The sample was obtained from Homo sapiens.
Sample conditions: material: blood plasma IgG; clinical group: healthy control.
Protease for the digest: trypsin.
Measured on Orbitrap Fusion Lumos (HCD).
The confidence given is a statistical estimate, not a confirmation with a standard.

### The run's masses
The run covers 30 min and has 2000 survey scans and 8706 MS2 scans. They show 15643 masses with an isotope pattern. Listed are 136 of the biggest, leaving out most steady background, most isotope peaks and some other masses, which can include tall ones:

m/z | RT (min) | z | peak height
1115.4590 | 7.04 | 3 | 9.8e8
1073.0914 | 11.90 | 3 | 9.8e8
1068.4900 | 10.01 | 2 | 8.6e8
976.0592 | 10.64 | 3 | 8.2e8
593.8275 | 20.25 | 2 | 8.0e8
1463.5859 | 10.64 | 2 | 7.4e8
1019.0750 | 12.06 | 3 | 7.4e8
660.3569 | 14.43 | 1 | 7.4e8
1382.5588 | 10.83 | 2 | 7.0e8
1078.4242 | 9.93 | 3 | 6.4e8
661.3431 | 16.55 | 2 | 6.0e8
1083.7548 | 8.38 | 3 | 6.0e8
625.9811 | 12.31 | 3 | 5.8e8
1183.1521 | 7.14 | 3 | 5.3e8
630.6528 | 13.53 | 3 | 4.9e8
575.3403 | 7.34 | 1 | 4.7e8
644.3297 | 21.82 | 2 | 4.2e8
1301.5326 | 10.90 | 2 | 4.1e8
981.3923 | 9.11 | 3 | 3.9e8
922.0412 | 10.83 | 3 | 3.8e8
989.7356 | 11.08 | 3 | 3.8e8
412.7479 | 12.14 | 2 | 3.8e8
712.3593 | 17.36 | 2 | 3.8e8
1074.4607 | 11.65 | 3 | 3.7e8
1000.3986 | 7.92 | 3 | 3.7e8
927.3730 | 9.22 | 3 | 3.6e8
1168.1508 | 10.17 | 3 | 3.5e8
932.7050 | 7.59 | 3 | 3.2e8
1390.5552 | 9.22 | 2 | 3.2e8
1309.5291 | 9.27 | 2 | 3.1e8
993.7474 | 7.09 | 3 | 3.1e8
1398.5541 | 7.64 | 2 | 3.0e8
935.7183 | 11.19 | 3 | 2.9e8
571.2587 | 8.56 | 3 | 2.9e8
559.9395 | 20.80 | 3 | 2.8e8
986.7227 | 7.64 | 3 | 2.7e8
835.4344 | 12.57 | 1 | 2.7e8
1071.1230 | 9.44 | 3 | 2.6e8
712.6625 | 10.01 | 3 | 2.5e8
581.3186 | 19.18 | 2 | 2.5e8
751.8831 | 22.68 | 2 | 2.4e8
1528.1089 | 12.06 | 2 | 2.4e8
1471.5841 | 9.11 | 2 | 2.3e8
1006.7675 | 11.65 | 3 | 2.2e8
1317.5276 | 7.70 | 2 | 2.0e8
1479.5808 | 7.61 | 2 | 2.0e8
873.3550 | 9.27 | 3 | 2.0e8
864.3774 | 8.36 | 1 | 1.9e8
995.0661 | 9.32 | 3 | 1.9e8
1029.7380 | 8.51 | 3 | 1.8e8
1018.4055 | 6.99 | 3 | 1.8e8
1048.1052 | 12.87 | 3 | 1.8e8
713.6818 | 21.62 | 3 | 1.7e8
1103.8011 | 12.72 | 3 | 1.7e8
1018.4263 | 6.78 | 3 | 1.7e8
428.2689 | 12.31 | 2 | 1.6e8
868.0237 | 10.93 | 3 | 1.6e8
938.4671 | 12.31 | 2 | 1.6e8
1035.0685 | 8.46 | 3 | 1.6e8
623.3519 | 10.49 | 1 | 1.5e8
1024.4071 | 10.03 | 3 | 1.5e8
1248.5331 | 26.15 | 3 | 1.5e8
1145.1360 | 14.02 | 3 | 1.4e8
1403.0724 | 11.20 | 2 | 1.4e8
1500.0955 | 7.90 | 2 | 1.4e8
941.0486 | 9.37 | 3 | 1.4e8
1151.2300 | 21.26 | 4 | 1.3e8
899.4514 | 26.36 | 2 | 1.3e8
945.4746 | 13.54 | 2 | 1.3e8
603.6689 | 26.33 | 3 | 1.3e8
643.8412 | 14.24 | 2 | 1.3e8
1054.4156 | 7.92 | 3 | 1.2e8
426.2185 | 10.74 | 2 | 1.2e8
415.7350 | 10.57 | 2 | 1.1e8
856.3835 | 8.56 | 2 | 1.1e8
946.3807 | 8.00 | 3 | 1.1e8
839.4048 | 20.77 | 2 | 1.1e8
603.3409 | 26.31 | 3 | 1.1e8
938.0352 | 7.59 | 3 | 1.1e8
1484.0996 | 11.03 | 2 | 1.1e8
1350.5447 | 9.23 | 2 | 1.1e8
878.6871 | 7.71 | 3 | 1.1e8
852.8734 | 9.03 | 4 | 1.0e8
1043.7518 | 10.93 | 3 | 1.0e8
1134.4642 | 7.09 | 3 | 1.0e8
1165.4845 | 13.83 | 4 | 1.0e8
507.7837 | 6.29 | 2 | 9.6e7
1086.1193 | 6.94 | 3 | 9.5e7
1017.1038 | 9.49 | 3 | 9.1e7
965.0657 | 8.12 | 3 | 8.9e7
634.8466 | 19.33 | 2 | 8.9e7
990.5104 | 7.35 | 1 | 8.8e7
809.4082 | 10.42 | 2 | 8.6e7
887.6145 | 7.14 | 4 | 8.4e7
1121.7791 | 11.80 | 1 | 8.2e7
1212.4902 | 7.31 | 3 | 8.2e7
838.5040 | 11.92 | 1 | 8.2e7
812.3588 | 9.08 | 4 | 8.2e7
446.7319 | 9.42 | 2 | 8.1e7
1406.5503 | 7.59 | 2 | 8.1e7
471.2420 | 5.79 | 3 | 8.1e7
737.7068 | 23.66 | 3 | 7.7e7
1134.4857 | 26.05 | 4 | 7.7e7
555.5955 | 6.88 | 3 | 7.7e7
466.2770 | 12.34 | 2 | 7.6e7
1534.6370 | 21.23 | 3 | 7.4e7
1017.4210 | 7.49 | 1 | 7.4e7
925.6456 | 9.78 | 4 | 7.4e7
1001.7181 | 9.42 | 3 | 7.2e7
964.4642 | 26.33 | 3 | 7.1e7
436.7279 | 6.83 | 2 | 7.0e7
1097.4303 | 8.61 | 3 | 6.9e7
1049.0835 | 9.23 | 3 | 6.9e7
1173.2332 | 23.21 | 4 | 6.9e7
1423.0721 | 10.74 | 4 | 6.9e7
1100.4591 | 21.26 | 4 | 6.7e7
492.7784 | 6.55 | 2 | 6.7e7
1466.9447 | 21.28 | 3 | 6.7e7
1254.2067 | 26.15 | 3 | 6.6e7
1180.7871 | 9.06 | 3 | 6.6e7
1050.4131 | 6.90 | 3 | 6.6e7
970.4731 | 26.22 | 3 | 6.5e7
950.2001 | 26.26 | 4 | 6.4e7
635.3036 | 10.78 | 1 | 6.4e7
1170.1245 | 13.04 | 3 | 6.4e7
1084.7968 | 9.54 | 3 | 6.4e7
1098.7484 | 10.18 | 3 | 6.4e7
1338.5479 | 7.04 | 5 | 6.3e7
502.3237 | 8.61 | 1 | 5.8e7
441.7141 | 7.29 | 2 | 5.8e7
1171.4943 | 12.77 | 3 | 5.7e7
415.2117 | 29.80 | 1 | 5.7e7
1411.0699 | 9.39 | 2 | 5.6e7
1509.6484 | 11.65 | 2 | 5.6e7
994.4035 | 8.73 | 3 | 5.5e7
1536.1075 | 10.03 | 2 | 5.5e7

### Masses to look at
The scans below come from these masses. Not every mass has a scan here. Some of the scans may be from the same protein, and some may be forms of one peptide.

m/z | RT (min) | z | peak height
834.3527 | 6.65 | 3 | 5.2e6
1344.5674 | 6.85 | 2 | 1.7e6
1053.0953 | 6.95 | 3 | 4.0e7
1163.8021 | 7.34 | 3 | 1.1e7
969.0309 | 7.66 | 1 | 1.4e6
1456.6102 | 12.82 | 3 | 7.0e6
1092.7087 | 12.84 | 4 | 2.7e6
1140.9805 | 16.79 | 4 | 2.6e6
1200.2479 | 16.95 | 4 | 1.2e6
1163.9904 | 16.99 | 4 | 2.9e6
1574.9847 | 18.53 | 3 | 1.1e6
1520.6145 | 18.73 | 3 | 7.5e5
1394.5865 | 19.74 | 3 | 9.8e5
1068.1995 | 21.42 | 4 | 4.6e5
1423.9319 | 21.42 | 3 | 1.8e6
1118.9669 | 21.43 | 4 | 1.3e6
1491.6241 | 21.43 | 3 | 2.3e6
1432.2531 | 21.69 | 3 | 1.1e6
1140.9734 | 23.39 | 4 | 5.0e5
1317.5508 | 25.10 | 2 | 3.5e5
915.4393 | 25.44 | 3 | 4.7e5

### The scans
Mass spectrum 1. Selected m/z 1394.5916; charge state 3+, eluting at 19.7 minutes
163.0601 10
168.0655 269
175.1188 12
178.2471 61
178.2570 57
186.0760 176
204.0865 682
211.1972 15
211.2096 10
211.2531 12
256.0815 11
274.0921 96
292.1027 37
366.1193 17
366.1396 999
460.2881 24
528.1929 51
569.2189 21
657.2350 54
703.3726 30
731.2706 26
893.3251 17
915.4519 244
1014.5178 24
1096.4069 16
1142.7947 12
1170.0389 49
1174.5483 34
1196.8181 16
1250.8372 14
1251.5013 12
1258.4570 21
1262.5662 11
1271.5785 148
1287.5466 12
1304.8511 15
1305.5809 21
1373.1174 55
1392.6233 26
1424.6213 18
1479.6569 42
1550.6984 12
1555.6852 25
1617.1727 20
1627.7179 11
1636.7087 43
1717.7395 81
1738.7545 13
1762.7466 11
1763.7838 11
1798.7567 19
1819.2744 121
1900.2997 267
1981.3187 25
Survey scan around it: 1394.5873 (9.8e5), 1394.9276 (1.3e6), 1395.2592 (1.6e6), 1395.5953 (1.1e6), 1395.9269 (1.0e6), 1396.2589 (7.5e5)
Interpreted peaks: 175.1188 = y1 +R | 460.2881 = y4 +TAI | 703.3726 = y6 +QD | 915.4519 = y8 +PD | 1014.5178 = y9 +V | 1174.5483 = y10 +C(+57.02) | 1305.5809 = y11 +M | 1392.6233 = y12 +S | 1479.6569 = y13 +S | 1550.6984 = y14 +A | 1424.6213 = b13 | 1636.7087 = b15 +PD | 168.0655 = ox HexNAc-2H2O | 186.0760 = ox HexNAc-H2O | 204.0865 = ox HexNAc | 274.0921 = ox NeuAc-H2O | 292.1027 = ox NeuAc | 366.1396 = ox HexHexNAc | 528.1929 = ox Hex2HexNAc | 657.2350 = ox HexHexNAcNeuAc | 1170.0389 = Y0++ | 1271.5785 = Y1++ | 1373.1174 = Y2++
ID: GLTFQQNASSMC(+57.02)VPDQDTAIR carrying about 1841 Da of N-glycan of unsettled composition, taking the precursor as the M+2 isotope peak, 90%

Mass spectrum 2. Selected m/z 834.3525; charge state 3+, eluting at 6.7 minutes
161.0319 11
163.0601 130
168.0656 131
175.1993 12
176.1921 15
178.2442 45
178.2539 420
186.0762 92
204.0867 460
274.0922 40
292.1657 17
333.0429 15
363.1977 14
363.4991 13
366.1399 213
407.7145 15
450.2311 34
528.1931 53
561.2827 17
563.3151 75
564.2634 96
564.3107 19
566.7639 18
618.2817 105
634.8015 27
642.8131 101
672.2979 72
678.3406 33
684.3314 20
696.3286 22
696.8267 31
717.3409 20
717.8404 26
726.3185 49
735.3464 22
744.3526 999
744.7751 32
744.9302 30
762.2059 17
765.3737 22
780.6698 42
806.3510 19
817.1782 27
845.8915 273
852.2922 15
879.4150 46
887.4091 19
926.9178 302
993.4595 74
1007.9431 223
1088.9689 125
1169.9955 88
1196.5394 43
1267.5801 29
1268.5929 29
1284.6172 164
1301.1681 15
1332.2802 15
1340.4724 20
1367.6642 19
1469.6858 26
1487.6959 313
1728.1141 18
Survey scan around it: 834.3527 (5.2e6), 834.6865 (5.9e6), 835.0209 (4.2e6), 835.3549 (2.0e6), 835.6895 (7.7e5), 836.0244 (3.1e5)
Interpreted peaks: 363.1977 = y3 +STR | 450.2311 = y4 +S | 563.3151 = y5 +I | 678.3406 = y6 +D | 765.3737 = y7 +S | 879.4150 = y8 +N | 993.4595 = y9 +N | 561.2827 = y10++ +K | 292.1657 = b2 +YK | 168.0656 = ox HexNAc-2H2O | 186.0762 = ox HexNAc-H2O | 204.0867 = ox HexNAc | 366.1399 = ox HexHexNAc | 528.1931 = ox Hex2HexNAc | 564.2634 = Y2+++ | 618.2817 = Y3+++ | 642.8131 = Y0++ | 672.2979 = Y4+++ | 726.3185 = Y5+++ | 744.3526 = Y1++ | 845.8915 = Y2++ | 926.9178 = Y3++ | 1007.9431 = Y4++ | 1088.9689 = Y5++ | 1284.6172 = Y0 | 1487.6959 = Y1
ID: YKN(+1216.42)NSDISSTR, 90%

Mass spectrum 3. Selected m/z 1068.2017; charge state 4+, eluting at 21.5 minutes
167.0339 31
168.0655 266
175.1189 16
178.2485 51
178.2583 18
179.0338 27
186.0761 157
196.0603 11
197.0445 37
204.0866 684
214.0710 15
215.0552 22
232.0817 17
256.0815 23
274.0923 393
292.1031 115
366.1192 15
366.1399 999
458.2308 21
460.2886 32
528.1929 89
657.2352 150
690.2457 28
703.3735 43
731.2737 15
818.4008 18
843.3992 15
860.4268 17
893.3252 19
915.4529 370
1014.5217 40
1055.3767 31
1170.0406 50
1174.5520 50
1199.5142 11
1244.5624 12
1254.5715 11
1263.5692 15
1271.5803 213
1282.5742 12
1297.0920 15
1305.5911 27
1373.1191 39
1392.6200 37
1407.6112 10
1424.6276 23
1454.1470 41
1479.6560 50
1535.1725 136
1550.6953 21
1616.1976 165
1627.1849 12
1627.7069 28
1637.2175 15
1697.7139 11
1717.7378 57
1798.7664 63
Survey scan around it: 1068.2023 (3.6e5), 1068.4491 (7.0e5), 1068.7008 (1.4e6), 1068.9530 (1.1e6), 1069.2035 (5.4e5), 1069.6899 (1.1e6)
Interpreted peaks: 175.1189 = y1 +R | 460.2886 = y4 +TAI | 703.3735 = y6 +QD | 818.4008 = y7 +D | 915.4529 = y8 +P | 458.2308 = y8++ | 1014.5217 = y9 +V | 1174.5520 = y10 +C(+57.02) | 1305.5911 = y11 +M | 1392.6200 = y12 +S | 1479.6560 = y13 +S | 1550.6953 = y14 +A | 860.4268 = b8 | 1424.6276 = b13 | 843.3992 = b8-NH3 | 1407.6112 = b13-NH3 | 168.0655 = ox HexNAc-2H2O | 186.0761 = ox HexNAc-H2O | 204.0866 = ox HexNAc | 366.1399 = ox HexHexNAc | 528.1929 = ox Hex2HexNAc | 1170.0406 = Y0++ | 1271.5803 = Y1++ | 1373.1191 = Y2++ | 1454.1470 = Y3++ | 1535.1725 = Y4++ | 1616.1976 = Y5++
ID: GLTFQQNASSMC(+57.02)VPDQDTAIR carrying about 1931 Da of N-glycan of unsettled composition, 90%

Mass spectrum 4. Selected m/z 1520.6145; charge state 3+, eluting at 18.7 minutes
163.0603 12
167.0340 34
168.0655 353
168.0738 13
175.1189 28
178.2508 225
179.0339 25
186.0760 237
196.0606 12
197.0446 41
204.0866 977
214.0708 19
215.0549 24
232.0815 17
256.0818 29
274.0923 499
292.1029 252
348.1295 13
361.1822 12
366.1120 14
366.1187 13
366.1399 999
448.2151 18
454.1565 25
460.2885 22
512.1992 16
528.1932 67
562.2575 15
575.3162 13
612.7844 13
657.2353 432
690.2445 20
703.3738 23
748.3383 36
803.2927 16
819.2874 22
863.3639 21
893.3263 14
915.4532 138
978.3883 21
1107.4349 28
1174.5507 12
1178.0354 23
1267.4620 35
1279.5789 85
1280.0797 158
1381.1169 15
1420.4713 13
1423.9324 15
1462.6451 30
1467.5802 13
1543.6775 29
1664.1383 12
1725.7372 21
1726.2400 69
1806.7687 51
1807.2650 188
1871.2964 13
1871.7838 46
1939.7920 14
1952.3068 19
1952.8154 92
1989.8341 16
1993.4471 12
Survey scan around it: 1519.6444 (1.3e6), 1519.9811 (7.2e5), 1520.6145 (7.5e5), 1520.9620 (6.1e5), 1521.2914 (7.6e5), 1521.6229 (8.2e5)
Interpreted peaks: 175.1189 = y1 +R | 460.2885 = y4 +TAI | 575.3162 = y5 +D | 703.3738 = y6 +Q | 915.4532 = y8 +PD | 1174.5507 = y10 +C(+57.02)V | 168.0655 = ox HexNAc-2H2O | 186.0760 = ox HexNAc-H2O | 204.0866 = ox HexNAc | 274.0923 = ox NeuAc-H2O | 292.1029 = ox NeuAc | 366.1399 = ox HexHexNAc | 528.1932 = ox Hex2HexNAc | 657.2353 = ox HexHexNAcNeuAc | 1178.0354 = Y0++ | 1279.5789 = Y1++ | 1381.1169 = Y2++ | 1280.0797 = Y1++ 13C
ID: GLTFQQNASSM(+15.99)C(+57.02)VPDQDTAIR, glycosylated (about 2205 Da of glycan, composition uncertain), 90%

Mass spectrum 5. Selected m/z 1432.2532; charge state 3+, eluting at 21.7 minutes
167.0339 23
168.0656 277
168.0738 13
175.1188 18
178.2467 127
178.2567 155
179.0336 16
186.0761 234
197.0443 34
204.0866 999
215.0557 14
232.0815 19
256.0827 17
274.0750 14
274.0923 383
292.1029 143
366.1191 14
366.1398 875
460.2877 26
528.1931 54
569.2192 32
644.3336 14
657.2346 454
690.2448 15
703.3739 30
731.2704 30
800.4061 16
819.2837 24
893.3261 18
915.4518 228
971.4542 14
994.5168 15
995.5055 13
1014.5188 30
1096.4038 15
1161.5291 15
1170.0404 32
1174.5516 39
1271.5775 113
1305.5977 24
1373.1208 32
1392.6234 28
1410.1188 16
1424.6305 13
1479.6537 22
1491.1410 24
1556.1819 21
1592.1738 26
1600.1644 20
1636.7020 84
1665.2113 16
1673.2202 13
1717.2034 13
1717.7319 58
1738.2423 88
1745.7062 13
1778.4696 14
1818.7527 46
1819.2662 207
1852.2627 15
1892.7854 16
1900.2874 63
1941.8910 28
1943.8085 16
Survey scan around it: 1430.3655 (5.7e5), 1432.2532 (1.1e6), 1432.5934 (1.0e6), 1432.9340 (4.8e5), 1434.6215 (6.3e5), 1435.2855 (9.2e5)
Interpreted peaks: 175.1188 = y1 +R | 460.2877 = y4 +TAI | 703.3739 = y6 +QD | 915.4518 = y8 +PD | 1014.5188 = y9 +V | 1174.5516 = y10 +C(+57.02) | 1305.5977 = y11 +M | 1392.6234 = y12 +S | 1479.6537 = y13 +S | 1424.6305 = b13 | 1636.7020 = b15 +PD | 168.0656 = ox HexNAc-2H2O | 186.0761 = ox HexNAc-H2O | 204.0866 = ox HexNAc | 274.0923 = ox NeuAc-H2O | 292.1029 = ox NeuAc | 366.1398 = ox HexHexNAc | 528.1931 = ox Hex2HexNAc | 657.2346 = ox HexHexNAcNeuAc | 1170.0404 = Y0++ | 1271.5775 = Y1++ | 1373.1208 = Y2++
ID: GLTFQQNASSMC(+57.02)VPDQDTAIR carrying about 1955 Da of N-glycan of unsettled composition, taking the precursor as the M+1 isotope peak, 90%

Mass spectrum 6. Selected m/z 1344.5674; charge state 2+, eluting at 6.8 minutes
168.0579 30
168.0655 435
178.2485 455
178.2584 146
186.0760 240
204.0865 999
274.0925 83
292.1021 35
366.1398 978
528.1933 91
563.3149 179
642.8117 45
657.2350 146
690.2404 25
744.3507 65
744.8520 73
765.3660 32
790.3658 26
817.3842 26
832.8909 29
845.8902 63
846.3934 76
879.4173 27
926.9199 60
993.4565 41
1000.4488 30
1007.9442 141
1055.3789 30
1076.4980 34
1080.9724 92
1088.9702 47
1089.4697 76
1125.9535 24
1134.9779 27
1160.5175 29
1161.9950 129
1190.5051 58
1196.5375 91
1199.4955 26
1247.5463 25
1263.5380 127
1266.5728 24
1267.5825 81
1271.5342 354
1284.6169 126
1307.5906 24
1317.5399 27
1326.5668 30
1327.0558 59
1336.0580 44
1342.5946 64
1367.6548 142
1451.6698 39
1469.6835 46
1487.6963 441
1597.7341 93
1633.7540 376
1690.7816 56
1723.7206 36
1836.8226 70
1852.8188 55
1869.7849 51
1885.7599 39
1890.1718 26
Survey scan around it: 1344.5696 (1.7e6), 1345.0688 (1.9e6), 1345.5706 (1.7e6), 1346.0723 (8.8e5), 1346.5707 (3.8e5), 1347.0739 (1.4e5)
Interpreted peaks: 563.3149 = y5 | 765.3660 = y7 +SD | 879.4173 = y8 +N | 993.4565 = y9 +N | 817.3842 = b7-H2O | 168.0655 = ox HexNAc-2H2O | 186.0760 = ox HexNAc-H2O | 204.0865 = ox HexNAc | 366.1398 = ox HexHexNAc | 528.1933 = ox Hex2HexNAc | 642.8117 = Y0++ | 744.3507 = Y1++ | 845.8902 = Y2++ | 926.9199 = Y3++ | 1007.9442 = Y4++ | 1088.9702 = Y5++ | 1284.6169 = Y0 | 1487.6963 = Y1 | 1633.7540 = Y1+Fuc | 1690.7816 = Y2 | 1836.8226 = Y2+Fuc | 1852.8188 = Y3 | 744.8520 = Y1++ 13C | 846.3934 = Y2++ 13C | 1089.4697 = Y5++ 13C
ID: YKN(+1403.51)NSDISSTR, 90%

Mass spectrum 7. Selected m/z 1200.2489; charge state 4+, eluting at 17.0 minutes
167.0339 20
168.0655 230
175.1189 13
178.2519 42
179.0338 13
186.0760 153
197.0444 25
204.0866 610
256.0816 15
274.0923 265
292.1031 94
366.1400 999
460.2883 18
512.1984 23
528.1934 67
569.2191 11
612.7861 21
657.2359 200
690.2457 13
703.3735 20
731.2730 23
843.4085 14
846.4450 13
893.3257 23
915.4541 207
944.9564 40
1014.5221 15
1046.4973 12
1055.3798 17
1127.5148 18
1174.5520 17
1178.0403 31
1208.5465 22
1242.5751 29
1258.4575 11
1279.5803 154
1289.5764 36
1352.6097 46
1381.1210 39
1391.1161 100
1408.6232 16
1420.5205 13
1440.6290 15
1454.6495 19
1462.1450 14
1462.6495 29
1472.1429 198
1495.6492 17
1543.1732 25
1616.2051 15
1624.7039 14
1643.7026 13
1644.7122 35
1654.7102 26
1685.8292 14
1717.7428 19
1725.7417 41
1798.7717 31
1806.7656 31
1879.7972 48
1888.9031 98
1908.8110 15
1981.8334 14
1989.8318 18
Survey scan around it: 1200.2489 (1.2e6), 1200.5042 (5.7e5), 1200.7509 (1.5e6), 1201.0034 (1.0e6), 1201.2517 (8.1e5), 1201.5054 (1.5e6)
Interpreted peaks: 175.1189 = y1 +R | 460.2883 = y4 +TAI | 703.3735 = y6 +QD | 915.4541 = y8 +PD | 1014.5221 = y9 +V | 1174.5520 = y10 +C(+57.02) | 1408.6232 = y12 +SM(+15.99) | 1495.6492 = y13 +S | 1440.6290 = b13 | 168.0655 = ox HexNAc-2H2O | 186.0760 = ox HexNAc-H2O | 204.0866 = ox HexNAc | 366.1400 = ox HexHexNAc | 512.1984 = ox HexHexNAcFuc | 528.1934 = ox Hex2HexNAc | 1178.0403 = Y0++ | 1279.5803 = Y1++ | 1352.6097 = Y1+Fuc++ | 1381.1210 = Y2++ | 1462.1450 = Y3++ | 1543.1732 = Y4++ | 1462.6495 = Y3++ 13C
ID: GLTFQQNASSM(+15.99)C(+57.02)VPDQDTAIR carrying about 2442 Da of N-glycan of unsettled composition, taking the precursor as the M+1 isotope peak, 90%

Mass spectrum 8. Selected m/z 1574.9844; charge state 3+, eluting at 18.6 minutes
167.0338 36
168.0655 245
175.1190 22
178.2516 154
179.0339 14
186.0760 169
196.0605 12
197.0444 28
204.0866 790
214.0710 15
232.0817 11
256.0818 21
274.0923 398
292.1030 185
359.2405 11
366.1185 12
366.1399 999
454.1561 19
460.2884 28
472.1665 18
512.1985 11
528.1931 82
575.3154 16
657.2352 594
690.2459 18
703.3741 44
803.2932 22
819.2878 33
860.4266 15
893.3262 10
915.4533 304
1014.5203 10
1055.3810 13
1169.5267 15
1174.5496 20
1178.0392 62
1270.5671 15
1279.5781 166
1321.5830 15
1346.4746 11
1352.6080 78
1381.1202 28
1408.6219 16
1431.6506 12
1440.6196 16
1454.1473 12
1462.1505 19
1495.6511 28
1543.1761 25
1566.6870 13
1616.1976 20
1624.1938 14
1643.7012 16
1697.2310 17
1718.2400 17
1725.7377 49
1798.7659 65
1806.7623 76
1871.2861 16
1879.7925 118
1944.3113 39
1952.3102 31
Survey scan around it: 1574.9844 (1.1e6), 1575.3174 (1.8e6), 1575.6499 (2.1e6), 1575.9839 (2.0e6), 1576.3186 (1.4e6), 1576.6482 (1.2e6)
Interpreted peaks: 175.1190 = y1 +R | 359.2405 = y3 +AI | 460.2884 = y4 +T | 575.3154 = y5 +D | 703.3741 = y6 +Q | 915.4533 = y8 +PD | 1014.5203 = y9 +V | 1174.5496 = y10 +C(+57.02) | 1321.5830 = y11 +M(+15.99) | 1408.6219 = y12 +S | 1495.6511 = y13 +S | 1566.6870 = y14 +A | 860.4266 = b8 | 1440.6196 = b13 | 1431.6506 = y13-CH4SO | 168.0655 = ox HexNAc-2H2O | 186.0760 = ox HexNAc-H2O | 204.0866 = ox HexNAc | 274.0923 = ox NeuAc-H2O | 292.1030 = ox NeuAc | 366.1399 = ox HexHexNAc | 512.1985 = ox HexHexNAcFuc | 528.1931 = ox Hex2HexNAc | 657.2352 = ox HexHexNAcNeuAc | 1178.0392 = Y0++ | 1279.5781 = Y1++ | 1352.6080 = Y1+Fuc++ | 1381.1202 = Y2++ | 1454.1473 = Y2+Fuc++ | 1462.1505 = Y3++ | 1543.1761 = Y4++ | 1624.1938 = Y5++
ID: GLTFQQNASSM(+15.99)C(+57.02)VPDQDTAIR carrying about 2368 Da of N-glycan of unsettled composition, 90%

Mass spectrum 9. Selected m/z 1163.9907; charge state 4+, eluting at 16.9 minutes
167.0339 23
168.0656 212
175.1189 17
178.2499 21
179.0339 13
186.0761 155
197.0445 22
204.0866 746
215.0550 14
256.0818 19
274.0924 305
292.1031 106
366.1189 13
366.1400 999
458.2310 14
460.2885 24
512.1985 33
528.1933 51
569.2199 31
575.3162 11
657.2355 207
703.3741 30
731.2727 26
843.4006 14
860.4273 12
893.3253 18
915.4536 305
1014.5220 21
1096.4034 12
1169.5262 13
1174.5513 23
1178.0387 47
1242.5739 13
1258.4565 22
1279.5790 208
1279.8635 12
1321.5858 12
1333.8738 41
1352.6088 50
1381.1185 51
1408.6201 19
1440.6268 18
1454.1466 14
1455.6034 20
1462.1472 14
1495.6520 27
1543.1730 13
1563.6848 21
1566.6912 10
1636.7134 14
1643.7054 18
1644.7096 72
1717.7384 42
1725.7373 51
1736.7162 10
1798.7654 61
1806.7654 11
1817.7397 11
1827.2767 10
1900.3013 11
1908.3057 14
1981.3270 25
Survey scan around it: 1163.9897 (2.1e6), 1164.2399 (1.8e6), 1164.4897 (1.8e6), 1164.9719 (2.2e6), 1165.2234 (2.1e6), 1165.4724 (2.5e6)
Interpreted peaks: 175.1189 = y1 +R | 460.2885 = y4 +TAI | 575.3162 = y5 +D | 703.3741 = y6 +Q | 915.4536 = y8 +PD | 458.2310 = y8++ | 1014.5220 = y9 +V | 1174.5513 = y10 +C(+57.02) | 1321.5858 = y11 +M(+15.99) | 1408.6201 = y12 +S | 1495.6520 = y13 +S | 1566.6912 = y14 +A | 860.4273 = b8 | 1440.6268 = b13 | 843.4006 = b8-NH3 | 168.0656 = ox HexNAc-2H2O | 186.0761 = ox HexNAc-H2O | 204.0866 = ox HexNAc | 366.1400 = ox HexHexNAc | 512.1985 = ox HexHexNAcFuc | 528.1933 = ox Hex2HexNAc | 1178.0387 = Y0++ | 1279.5790 = Y1++ | 1352.6088 = Y1+Fuc++ | 1381.1185 = Y2++ | 1454.1466 = Y2+Fuc++ | 1462.1472 = Y3++ | 1543.1730 = Y4++
ID: GLTFQQNASSM(+15.99)C(+57.02)VPDQDTAIR with an N-glycan of about 2296 Da, composition not settled, taking the precursor as the M+2 isotope peak, 90%

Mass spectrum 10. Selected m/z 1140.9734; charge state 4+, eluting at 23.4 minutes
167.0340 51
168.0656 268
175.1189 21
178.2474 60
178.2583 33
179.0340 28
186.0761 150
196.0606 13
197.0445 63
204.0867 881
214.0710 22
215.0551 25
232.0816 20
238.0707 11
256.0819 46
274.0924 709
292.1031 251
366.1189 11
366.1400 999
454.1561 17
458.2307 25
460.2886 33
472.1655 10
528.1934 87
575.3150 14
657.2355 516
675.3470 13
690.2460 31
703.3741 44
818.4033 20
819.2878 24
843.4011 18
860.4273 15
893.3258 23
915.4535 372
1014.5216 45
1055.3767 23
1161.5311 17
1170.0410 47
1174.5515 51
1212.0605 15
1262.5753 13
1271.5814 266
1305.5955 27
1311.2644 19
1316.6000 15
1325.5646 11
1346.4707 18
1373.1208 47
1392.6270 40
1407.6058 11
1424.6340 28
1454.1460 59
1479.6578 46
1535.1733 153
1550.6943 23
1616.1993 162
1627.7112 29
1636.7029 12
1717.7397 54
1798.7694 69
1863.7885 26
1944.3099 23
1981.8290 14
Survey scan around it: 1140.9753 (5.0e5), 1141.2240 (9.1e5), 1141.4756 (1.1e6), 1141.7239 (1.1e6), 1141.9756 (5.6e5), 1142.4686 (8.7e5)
Interpreted peaks: 175.1189 = y1 +R | 460.2886 = y4 +TAI | 575.3150 = y5 +D | 703.3741 = y6 +Q | 818.4033 = y7 +D | 915.4535 = y8 +P | 458.2307 = y8++ | 1014.5216 = y9 +V | 1174.5515 = y10 +C(+57.02) | 1305.5955 = y11 +M | 1392.6270 = y12 +S | 1479.6578 = y13 +S | 1550.6943 = y14 +A | 675.3470 = b6 | 860.4273 = b8 +NA | 1325.5646 = b12 | 1424.6340 = b13 +V | 1636.7029 = b15 +PD | 843.4011 = b8-NH3 | 1407.6058 = b13-NH3 | 168.0656 = ox HexNAc-2H2O | 186.0761 = ox HexNAc-H2O | 204.0867 = ox HexNAc | 274.0924 = ox NeuAc-H2O | 292.1031 = ox NeuAc | 366.1400 = ox HexHexNAc | 528.1934 = ox Hex2HexNAc | 657.2355 = ox HexHexNAcNeuAc | 1170.0410 = Y0++ | 1271.5814 = Y1++ | 1373.1208 = Y2++ | 1454.1460 = Y3++ | 1535.1733 = Y4++ | 1616.1993 = Y5++
ID: GLTFQQNASSMC(+57.02)VPDQDTAIR carrying about 2222 Da of N-glycan of unsettled composition, 90%

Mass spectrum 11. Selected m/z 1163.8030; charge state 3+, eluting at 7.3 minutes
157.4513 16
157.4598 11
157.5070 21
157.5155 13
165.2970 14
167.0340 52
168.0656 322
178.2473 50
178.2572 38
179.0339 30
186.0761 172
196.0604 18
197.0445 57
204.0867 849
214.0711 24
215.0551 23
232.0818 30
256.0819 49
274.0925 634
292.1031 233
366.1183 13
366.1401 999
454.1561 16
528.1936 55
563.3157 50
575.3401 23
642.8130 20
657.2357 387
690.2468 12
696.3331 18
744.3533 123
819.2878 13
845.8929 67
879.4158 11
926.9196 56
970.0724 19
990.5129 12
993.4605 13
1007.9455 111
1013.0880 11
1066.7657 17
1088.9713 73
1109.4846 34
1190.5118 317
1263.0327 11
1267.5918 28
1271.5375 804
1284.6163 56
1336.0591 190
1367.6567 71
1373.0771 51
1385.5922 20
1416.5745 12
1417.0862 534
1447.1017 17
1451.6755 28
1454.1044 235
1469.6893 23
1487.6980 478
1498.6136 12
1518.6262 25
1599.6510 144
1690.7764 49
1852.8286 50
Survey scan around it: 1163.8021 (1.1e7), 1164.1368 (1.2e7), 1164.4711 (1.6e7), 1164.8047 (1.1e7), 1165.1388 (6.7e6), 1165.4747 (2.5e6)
Interpreted peaks: 563.3157 = y5 | 879.4158 = y8 +NSD | 993.4605 = y9 +N | 168.0656 = ox HexNAc-2H2O | 186.0761 = ox HexNAc-H2O | 204.0867 = ox HexNAc | 274.0925 = ox NeuAc-H2O | 292.1031 = ox NeuAc | 366.1401 = ox HexHexNAc | 528.1936 = ox Hex2HexNAc | 642.8130 = Y0++ | 657.2357 = ox HexHexNAcNeuAc | 744.3533 = Y1++ | 845.8929 = Y2++ | 926.9196 = Y3++ | 1007.9455 = Y4++ | 1088.9713 = Y5++ | 1284.6163 = Y0 | 1487.6980 = Y1 | 1690.7764 = Y2 | 1852.8286 = Y3
ID: YKN(+2204.77)NSDISSTR, 90%

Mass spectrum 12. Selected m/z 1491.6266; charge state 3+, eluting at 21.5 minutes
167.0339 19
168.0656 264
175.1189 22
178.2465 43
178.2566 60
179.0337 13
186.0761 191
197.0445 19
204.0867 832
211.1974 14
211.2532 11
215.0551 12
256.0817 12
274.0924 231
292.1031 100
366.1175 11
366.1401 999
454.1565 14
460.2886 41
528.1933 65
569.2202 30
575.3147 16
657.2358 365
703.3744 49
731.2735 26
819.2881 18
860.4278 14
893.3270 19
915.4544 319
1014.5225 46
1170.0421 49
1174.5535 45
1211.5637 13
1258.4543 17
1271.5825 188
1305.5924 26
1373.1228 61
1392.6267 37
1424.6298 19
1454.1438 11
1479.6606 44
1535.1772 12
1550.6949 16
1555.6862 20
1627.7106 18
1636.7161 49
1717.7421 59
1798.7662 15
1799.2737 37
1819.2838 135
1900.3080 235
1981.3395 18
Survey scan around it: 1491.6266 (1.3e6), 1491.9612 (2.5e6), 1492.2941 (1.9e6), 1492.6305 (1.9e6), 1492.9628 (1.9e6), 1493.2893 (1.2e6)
Interpreted peaks: 175.1189 = y1 +R | 460.2886 = y4 +TAI | 575.3147 = y5 +D | 703.3744 = y6 +Q | 915.4544 = y8 +PD | 1014.5225 = y9 +V | 1174.5535 = y10 +C(+57.02) | 1305.5924 = y11 +M | 1392.6267 = y12 +S | 1479.6606 = y13 +S | 1550.6949 = y14 +A | 860.4278 = b8 | 1424.6298 = b13 | 1636.7161 = b15 +PD | 168.0656 = ox HexNAc-2H2O | 186.0761 = ox HexNAc-H2O | 204.0867 = ox HexNAc | 366.1401 = ox HexHexNAc | 528.1933 = ox Hex2HexNAc | 1170.0421 = Y0++ | 1271.5825 = Y1++ | 1373.1228 = Y2++ | 1454.1438 = Y3++ | 1535.1772 = Y4++
ID: GLTFQQNASSMC(+57.02)VPDQDTAIR carrying about 2134 Da of N-glycan of unsettled composition, 90%

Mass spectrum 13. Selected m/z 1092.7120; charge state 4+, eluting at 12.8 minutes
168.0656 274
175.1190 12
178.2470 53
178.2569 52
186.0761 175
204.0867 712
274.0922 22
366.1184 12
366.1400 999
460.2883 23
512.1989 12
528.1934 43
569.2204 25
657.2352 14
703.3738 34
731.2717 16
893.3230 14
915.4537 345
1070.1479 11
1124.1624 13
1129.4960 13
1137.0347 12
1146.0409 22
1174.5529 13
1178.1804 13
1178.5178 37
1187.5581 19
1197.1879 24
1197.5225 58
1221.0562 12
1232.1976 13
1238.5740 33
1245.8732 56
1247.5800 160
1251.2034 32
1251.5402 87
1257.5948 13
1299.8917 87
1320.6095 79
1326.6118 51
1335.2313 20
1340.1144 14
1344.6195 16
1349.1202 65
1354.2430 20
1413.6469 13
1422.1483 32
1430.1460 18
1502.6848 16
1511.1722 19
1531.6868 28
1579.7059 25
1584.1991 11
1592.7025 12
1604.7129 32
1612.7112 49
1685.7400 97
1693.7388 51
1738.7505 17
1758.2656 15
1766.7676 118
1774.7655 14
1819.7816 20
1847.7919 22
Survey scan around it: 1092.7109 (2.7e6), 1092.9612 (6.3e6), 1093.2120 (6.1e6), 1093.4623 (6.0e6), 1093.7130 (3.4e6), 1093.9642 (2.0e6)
Interpreted peaks: no assignments
ID: unassigned

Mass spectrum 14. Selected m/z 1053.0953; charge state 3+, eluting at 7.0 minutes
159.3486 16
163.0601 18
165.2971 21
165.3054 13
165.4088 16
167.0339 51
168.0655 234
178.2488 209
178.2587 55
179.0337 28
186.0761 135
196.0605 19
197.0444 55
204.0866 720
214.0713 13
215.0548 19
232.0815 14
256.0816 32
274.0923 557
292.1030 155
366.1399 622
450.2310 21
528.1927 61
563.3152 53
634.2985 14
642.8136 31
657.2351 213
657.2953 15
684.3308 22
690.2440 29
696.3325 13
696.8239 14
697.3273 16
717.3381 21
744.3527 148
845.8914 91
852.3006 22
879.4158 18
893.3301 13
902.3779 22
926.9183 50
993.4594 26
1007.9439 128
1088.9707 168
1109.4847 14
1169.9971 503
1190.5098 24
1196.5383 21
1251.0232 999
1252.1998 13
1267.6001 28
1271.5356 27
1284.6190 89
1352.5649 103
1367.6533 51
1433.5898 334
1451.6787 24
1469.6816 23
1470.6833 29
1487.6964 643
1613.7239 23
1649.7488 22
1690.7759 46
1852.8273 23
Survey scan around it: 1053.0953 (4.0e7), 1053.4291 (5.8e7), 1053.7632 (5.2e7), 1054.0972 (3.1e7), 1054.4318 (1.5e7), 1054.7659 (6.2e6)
Interpreted peaks: 450.2310 = y4 | 563.3152 = y5 +I | 879.4158 = y8 +NSD | 993.4594 = y9 +N | 168.0655 = ox HexNAc-2H2O | 186.0761 = ox HexNAc-H2O | 204.0866 = ox HexNAc | 274.0923 = ox NeuAc-H2O | 292.1030 = ox NeuAc | 366.1399 = ox HexHexNAc | 528.1927 = ox Hex2HexNAc | 642.8136 = Y0++ | 657.2351 = ox HexHexNAcNeuAc | 744.3527 = Y1++ | 845.8914 = Y2++ | 926.9183 = Y3++ | 1007.9439 = Y4++ | 1088.9707 = Y5++ | 1284.6190 = Y0 | 1487.6964 = Y1 | 1690.7759 = Y2 | 1852.8273 = Y3
ID: YKN(+1872.65)NSDISSTR, 90%

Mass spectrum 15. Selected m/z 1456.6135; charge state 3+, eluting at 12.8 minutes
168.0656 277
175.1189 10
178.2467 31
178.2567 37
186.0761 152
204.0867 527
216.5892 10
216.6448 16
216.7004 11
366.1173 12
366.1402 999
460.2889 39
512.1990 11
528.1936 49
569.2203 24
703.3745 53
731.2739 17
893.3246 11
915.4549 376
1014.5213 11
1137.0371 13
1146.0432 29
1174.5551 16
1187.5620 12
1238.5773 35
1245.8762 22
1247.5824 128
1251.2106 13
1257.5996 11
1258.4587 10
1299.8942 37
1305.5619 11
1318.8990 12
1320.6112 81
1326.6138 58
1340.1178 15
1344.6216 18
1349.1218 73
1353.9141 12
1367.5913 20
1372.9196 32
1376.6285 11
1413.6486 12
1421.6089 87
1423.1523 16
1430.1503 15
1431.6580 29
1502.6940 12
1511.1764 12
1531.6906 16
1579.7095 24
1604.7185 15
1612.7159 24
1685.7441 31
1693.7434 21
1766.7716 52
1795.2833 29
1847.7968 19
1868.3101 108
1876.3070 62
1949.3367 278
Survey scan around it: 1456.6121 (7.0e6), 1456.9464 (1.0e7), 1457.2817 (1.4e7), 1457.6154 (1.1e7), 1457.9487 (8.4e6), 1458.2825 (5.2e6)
Interpreted peaks: no assignments
ID: none found

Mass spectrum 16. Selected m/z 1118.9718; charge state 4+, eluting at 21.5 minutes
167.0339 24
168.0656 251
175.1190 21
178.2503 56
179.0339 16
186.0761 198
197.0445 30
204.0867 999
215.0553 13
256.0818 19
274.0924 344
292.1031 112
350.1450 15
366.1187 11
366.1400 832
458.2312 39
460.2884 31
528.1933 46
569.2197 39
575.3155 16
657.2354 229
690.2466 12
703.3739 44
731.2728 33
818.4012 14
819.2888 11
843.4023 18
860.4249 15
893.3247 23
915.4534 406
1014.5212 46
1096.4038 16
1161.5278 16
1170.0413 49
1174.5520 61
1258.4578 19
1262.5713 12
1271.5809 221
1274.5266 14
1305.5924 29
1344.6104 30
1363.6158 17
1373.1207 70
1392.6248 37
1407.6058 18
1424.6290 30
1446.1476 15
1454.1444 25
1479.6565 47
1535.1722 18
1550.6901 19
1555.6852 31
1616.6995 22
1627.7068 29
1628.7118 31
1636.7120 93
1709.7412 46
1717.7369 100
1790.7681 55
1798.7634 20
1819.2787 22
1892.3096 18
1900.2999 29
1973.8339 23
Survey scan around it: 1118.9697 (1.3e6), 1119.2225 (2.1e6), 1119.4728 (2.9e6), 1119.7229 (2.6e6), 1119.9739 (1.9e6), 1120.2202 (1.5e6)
Interpreted peaks: 175.1190 = y1 +R | 460.2884 = y4 +TAI | 575.3155 = y5 +D | 703.3739 = y6 +Q | 818.4012 = y7 +D | 915.4534 = y8 +P | 458.2312 = y8++ | 1014.5212 = y9 +V | 1174.5520 = y10 +C(+57.02) | 1305.5924 = y11 +M | 1392.6248 = y12 +S | 1479.6565 = y13 +S | 1550.6901 = y14 +A | 860.4249 = b8 | 1424.6290 = b13 | 1636.7120 = b15 +PD | 843.4023 = b8-NH3 | 1407.6058 = b13-NH3 | 168.0656 = ox HexNAc-2H2O | 186.0761 = ox HexNAc-H2O | 204.0867 = ox HexNAc | 366.1400 = ox HexHexNAc | 528.1933 = ox Hex2HexNAc | 1170.0413 = Y0++ | 1271.5809 = Y1++ | 1344.6104 = Y1+Fuc++ | 1373.1207 = Y2++ | 1446.1476 = Y2+Fuc++ | 1454.1444 = Y3++ | 1535.1722 = Y4++
ID: GLTFQQNASSMC(+57.02)VPDQDTAIR plus an N-glycan near 2134 Da; its composition is open, 90%

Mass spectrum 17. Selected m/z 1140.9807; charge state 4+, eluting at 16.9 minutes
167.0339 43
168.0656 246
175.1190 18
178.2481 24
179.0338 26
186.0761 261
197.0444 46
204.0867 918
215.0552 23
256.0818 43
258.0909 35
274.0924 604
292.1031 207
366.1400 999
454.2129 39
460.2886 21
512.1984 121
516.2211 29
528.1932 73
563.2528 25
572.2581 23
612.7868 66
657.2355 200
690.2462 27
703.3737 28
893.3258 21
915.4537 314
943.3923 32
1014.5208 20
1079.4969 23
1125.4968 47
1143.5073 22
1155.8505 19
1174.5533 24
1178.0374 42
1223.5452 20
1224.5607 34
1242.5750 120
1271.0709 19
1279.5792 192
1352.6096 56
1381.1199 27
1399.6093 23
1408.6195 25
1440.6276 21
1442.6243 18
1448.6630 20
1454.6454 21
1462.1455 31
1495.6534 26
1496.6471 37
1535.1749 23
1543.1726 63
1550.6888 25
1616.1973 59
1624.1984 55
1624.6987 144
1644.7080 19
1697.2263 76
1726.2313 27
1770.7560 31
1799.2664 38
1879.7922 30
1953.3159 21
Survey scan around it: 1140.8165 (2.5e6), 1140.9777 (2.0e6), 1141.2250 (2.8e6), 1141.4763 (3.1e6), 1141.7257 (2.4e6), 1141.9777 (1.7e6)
Interpreted peaks: 175.1190 = y1 +R | 460.2886 = y4 +TAI | 703.3737 = y6 +QD | 915.4537 = y8 +PD | 1014.5208 = y9 +V | 1174.5533 = y10 +C(+57.02) | 1408.6195 = y12 +SM(+15.99) | 1495.6534 = y13 +S | 1440.6276 = b13 | 168.0656 = ox HexNAc-2H2O | 186.0761 = ox HexNAc-H2O | 204.0867 = ox HexNAc | 274.0924 = ox NeuAc-H2O | 292.1031 = ox NeuAc | 366.1400 = ox HexHexNAc | 512.1984 = ox HexHexNAcFuc | 528.1932 = ox Hex2HexNAc | 657.2355 = ox HexHexNAcNeuAc | 1178.0374 = Y0++ | 1279.5792 = Y1++ | 1352.6096 = Y1+Fuc++ | 1381.1199 = Y2++ | 1462.1455 = Y3++ | 1543.1726 = Y4++ | 1624.1984 = Y5++ | 1496.6471 = y13 13C | 1624.6987 = Y5++ 13C
ID: GLTFQQNASSM(+15.99)C(+57.02)VPDQDTAIR with an N-glycan of about 2206 Da, composition not settled, 90%

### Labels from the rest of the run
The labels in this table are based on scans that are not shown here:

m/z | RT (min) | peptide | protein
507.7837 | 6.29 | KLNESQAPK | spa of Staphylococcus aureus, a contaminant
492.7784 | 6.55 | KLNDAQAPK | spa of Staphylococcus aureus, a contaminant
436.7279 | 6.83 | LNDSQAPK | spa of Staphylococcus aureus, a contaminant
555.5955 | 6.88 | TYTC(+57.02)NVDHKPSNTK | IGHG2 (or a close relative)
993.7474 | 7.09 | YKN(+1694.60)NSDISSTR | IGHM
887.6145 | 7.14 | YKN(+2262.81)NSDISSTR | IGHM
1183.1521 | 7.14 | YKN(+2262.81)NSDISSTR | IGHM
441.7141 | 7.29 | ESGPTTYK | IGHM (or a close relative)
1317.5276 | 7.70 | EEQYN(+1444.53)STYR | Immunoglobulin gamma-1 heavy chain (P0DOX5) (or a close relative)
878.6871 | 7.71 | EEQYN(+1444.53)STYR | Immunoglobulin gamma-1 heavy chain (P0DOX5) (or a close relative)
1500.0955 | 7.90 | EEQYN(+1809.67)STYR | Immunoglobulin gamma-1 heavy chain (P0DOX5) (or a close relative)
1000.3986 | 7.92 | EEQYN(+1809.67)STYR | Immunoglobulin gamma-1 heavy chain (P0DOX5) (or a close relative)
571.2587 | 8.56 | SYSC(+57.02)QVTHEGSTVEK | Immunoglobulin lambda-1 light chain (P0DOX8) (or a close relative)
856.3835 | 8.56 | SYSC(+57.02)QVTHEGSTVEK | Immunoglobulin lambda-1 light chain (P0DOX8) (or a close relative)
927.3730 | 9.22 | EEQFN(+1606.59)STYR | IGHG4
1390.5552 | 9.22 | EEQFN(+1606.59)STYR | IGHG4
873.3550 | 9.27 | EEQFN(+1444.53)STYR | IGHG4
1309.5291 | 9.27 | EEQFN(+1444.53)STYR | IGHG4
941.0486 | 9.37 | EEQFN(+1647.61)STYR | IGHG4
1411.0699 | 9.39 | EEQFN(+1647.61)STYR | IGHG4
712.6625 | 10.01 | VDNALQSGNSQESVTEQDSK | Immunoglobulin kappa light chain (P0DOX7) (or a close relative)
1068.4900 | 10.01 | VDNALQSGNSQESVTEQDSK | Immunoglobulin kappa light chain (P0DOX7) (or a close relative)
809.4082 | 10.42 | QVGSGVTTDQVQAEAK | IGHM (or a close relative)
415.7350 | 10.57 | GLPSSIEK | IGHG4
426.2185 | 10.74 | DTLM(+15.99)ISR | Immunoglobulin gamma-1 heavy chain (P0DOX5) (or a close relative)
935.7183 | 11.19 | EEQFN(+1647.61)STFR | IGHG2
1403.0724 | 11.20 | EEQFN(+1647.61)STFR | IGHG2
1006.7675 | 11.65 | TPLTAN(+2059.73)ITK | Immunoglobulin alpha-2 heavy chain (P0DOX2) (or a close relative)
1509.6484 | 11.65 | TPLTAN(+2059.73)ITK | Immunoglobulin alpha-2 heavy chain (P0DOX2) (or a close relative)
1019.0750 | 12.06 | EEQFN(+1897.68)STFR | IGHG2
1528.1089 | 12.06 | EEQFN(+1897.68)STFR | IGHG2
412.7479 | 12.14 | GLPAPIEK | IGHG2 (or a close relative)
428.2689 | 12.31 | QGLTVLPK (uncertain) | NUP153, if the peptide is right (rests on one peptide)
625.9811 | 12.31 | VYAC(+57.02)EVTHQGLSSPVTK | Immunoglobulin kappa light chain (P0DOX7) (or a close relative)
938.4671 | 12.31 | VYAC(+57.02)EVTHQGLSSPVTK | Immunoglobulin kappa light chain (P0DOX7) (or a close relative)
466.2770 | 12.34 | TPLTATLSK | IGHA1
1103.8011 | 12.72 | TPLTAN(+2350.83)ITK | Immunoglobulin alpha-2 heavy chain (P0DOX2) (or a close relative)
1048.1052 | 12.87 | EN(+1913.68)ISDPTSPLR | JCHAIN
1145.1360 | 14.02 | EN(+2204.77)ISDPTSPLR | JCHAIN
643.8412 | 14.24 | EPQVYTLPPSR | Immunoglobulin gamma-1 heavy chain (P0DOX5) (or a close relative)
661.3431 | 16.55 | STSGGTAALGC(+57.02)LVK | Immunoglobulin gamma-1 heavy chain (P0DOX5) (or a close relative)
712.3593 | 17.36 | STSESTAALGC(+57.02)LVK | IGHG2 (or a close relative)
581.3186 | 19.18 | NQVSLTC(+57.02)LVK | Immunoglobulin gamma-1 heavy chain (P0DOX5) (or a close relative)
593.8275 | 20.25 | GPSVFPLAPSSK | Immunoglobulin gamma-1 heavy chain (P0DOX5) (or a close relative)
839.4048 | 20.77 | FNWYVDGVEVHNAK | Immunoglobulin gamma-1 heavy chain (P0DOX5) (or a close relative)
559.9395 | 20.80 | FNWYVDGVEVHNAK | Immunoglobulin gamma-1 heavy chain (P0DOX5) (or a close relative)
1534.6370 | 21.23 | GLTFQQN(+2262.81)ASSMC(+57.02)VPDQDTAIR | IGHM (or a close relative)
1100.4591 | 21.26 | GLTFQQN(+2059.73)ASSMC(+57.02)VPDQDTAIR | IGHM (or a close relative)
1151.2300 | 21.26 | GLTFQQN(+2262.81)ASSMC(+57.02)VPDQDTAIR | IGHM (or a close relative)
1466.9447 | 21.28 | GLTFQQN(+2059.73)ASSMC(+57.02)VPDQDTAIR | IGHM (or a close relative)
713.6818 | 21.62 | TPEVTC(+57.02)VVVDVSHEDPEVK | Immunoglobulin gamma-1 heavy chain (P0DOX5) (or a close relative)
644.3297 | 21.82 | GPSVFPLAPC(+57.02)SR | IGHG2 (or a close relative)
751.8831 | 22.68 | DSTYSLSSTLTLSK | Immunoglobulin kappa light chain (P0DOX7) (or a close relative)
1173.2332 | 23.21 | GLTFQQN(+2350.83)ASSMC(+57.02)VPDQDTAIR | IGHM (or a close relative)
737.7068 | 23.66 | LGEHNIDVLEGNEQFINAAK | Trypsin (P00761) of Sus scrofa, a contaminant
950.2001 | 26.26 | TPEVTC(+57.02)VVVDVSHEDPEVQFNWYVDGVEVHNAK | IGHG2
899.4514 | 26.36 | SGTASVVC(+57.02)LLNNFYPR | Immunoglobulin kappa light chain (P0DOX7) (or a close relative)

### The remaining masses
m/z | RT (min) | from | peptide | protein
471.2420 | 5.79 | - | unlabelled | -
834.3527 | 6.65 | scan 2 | YKN(+1216.42)NSDISSTR | IGHM
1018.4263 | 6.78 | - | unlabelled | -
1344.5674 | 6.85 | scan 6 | YKN(+1403.51)NSDISSTR | IGHM
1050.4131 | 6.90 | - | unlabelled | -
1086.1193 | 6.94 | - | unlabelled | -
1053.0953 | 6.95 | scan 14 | YKN(+1872.65)NSDISSTR | IGHM
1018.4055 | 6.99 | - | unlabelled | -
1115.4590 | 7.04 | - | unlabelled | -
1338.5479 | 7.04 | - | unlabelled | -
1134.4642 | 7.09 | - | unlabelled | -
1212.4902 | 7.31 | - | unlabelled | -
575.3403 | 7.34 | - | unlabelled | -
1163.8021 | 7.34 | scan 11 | YKN(+2204.77)NSDISSTR | IGHM
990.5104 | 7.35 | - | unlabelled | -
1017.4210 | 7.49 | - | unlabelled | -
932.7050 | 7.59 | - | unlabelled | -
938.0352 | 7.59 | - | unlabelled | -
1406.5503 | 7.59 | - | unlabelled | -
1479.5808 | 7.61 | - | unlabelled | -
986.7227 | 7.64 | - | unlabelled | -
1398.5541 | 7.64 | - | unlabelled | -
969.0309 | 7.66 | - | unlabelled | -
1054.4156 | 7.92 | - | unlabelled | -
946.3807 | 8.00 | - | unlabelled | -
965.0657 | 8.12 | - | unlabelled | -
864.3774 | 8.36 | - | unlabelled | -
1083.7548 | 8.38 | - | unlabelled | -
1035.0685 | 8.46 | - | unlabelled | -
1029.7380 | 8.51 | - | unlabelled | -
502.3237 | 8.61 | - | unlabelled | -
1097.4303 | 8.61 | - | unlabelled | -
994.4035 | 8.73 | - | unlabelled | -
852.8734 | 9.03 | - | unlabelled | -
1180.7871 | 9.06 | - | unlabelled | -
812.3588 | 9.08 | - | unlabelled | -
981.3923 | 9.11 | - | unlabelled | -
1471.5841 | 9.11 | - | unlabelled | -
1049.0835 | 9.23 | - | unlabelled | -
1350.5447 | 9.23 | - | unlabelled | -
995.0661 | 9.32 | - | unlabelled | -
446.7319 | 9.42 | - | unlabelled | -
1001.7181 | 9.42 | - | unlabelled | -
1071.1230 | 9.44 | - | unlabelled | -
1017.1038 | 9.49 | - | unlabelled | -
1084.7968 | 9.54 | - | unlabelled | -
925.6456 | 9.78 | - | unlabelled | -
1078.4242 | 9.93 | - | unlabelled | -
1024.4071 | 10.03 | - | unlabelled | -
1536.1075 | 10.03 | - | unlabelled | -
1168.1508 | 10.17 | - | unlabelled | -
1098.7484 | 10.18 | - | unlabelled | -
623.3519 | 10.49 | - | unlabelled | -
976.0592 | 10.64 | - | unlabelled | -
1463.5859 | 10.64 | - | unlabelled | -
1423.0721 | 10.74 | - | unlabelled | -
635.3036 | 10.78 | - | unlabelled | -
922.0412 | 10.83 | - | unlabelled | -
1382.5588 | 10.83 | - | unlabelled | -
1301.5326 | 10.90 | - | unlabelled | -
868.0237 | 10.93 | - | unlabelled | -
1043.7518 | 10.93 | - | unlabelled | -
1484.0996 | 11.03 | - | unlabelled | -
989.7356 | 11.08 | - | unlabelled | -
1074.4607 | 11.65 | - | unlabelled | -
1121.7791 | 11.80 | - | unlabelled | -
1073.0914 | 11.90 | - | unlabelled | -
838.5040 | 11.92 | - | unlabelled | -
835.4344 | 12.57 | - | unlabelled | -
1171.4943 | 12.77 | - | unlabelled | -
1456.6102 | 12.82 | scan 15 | unlabelled | -
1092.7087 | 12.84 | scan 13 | unlabelled | -
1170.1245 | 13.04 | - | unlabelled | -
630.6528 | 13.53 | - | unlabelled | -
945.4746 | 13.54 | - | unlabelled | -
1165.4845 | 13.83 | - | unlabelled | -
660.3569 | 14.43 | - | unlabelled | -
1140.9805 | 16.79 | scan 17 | GLTFQQNASSM(+15.99)C(+57.02)VPDQDTAIR carrying about 2206 Da of N-glycan of unsettled composition | IGHM (or a close relative)
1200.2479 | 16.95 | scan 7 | GLTFQQNASSM(+15.99)C(+57.02)VPDQDTAIR plus an N-glycan near 2442 Da; its composition is open, taking the precursor as the M+1 isotope peak | IGHM (or a close relative)
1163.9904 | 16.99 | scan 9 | GLTFQQNASSM(+15.99)C(+57.02)VPDQDTAIR with an N-glycan of about 2296 Da, composition not settled, taking the precursor as the M+2 isotope peak | IGHM (or a close relative)
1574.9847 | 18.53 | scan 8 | GLTFQQNASSM(+15.99)C(+57.02)VPDQDTAIR carrying about 2368 Da of N-glycan of unsettled composition | IGHM (or a close relative)
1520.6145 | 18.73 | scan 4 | GLTFQQNASSM(+15.99)C(+57.02)VPDQDTAIR, glycosylated (about 2205 Da of glycan, composition uncertain) | IGHM (or a close relative)
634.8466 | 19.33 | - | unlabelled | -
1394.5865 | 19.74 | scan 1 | GLTFQQNASSMC(+57.02)VPDQDTAIR carrying about 1841 Da of N-glycan of unsettled composition, taking the precursor as the M+2 isotope peak | IGHM (or a close relative)
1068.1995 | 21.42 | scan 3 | GLTFQQNASSMC(+57.02)VPDQDTAIR with an N-glycan of about 1931 Da, composition not settled | IGHM (or a close relative)
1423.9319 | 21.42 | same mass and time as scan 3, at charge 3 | GLTFQQNASSMC(+57.02)VPDQDTAIR carrying about 1931 Da of N-glycan of unsettled composition | IGHM (or a close relative)
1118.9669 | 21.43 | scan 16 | GLTFQQNASSMC(+57.02)VPDQDTAIR plus an N-glycan near 2134 Da; its composition is open | IGHM (or a close relative)
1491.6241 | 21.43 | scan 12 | GLTFQQNASSMC(+57.02)VPDQDTAIR, glycosylated (about 2134 Da of glycan, composition uncertain) | IGHM (or a close relative)
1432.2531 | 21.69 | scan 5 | GLTFQQNASSMC(+57.02)VPDQDTAIR with an N-glycan of about 1955 Da, composition not settled, taking the precursor as the M+1 isotope peak | IGHM (or a close relative)
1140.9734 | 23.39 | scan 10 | GLTFQQNASSMC(+57.02)VPDQDTAIR plus an N-glycan near 2222 Da; its composition is open | IGHM (or a close relative)
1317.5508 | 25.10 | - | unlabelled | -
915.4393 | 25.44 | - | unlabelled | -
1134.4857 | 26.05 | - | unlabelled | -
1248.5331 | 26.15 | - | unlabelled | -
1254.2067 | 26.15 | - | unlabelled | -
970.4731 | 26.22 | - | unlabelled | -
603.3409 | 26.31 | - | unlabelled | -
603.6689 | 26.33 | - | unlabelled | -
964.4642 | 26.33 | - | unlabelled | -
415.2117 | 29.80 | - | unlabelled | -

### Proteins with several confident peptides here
- Scans 1, 2, 3, 4, 5, 6, 7, 8, 9, 10, 11, 12, 14, 16 and 17: 2 peptides of Immunoglobulin heavy constant mu (IGHM, P01871). These scans cover residues 44-54 and 203-223 of its 474 residues. 1 of the peptides could also come from a close relative.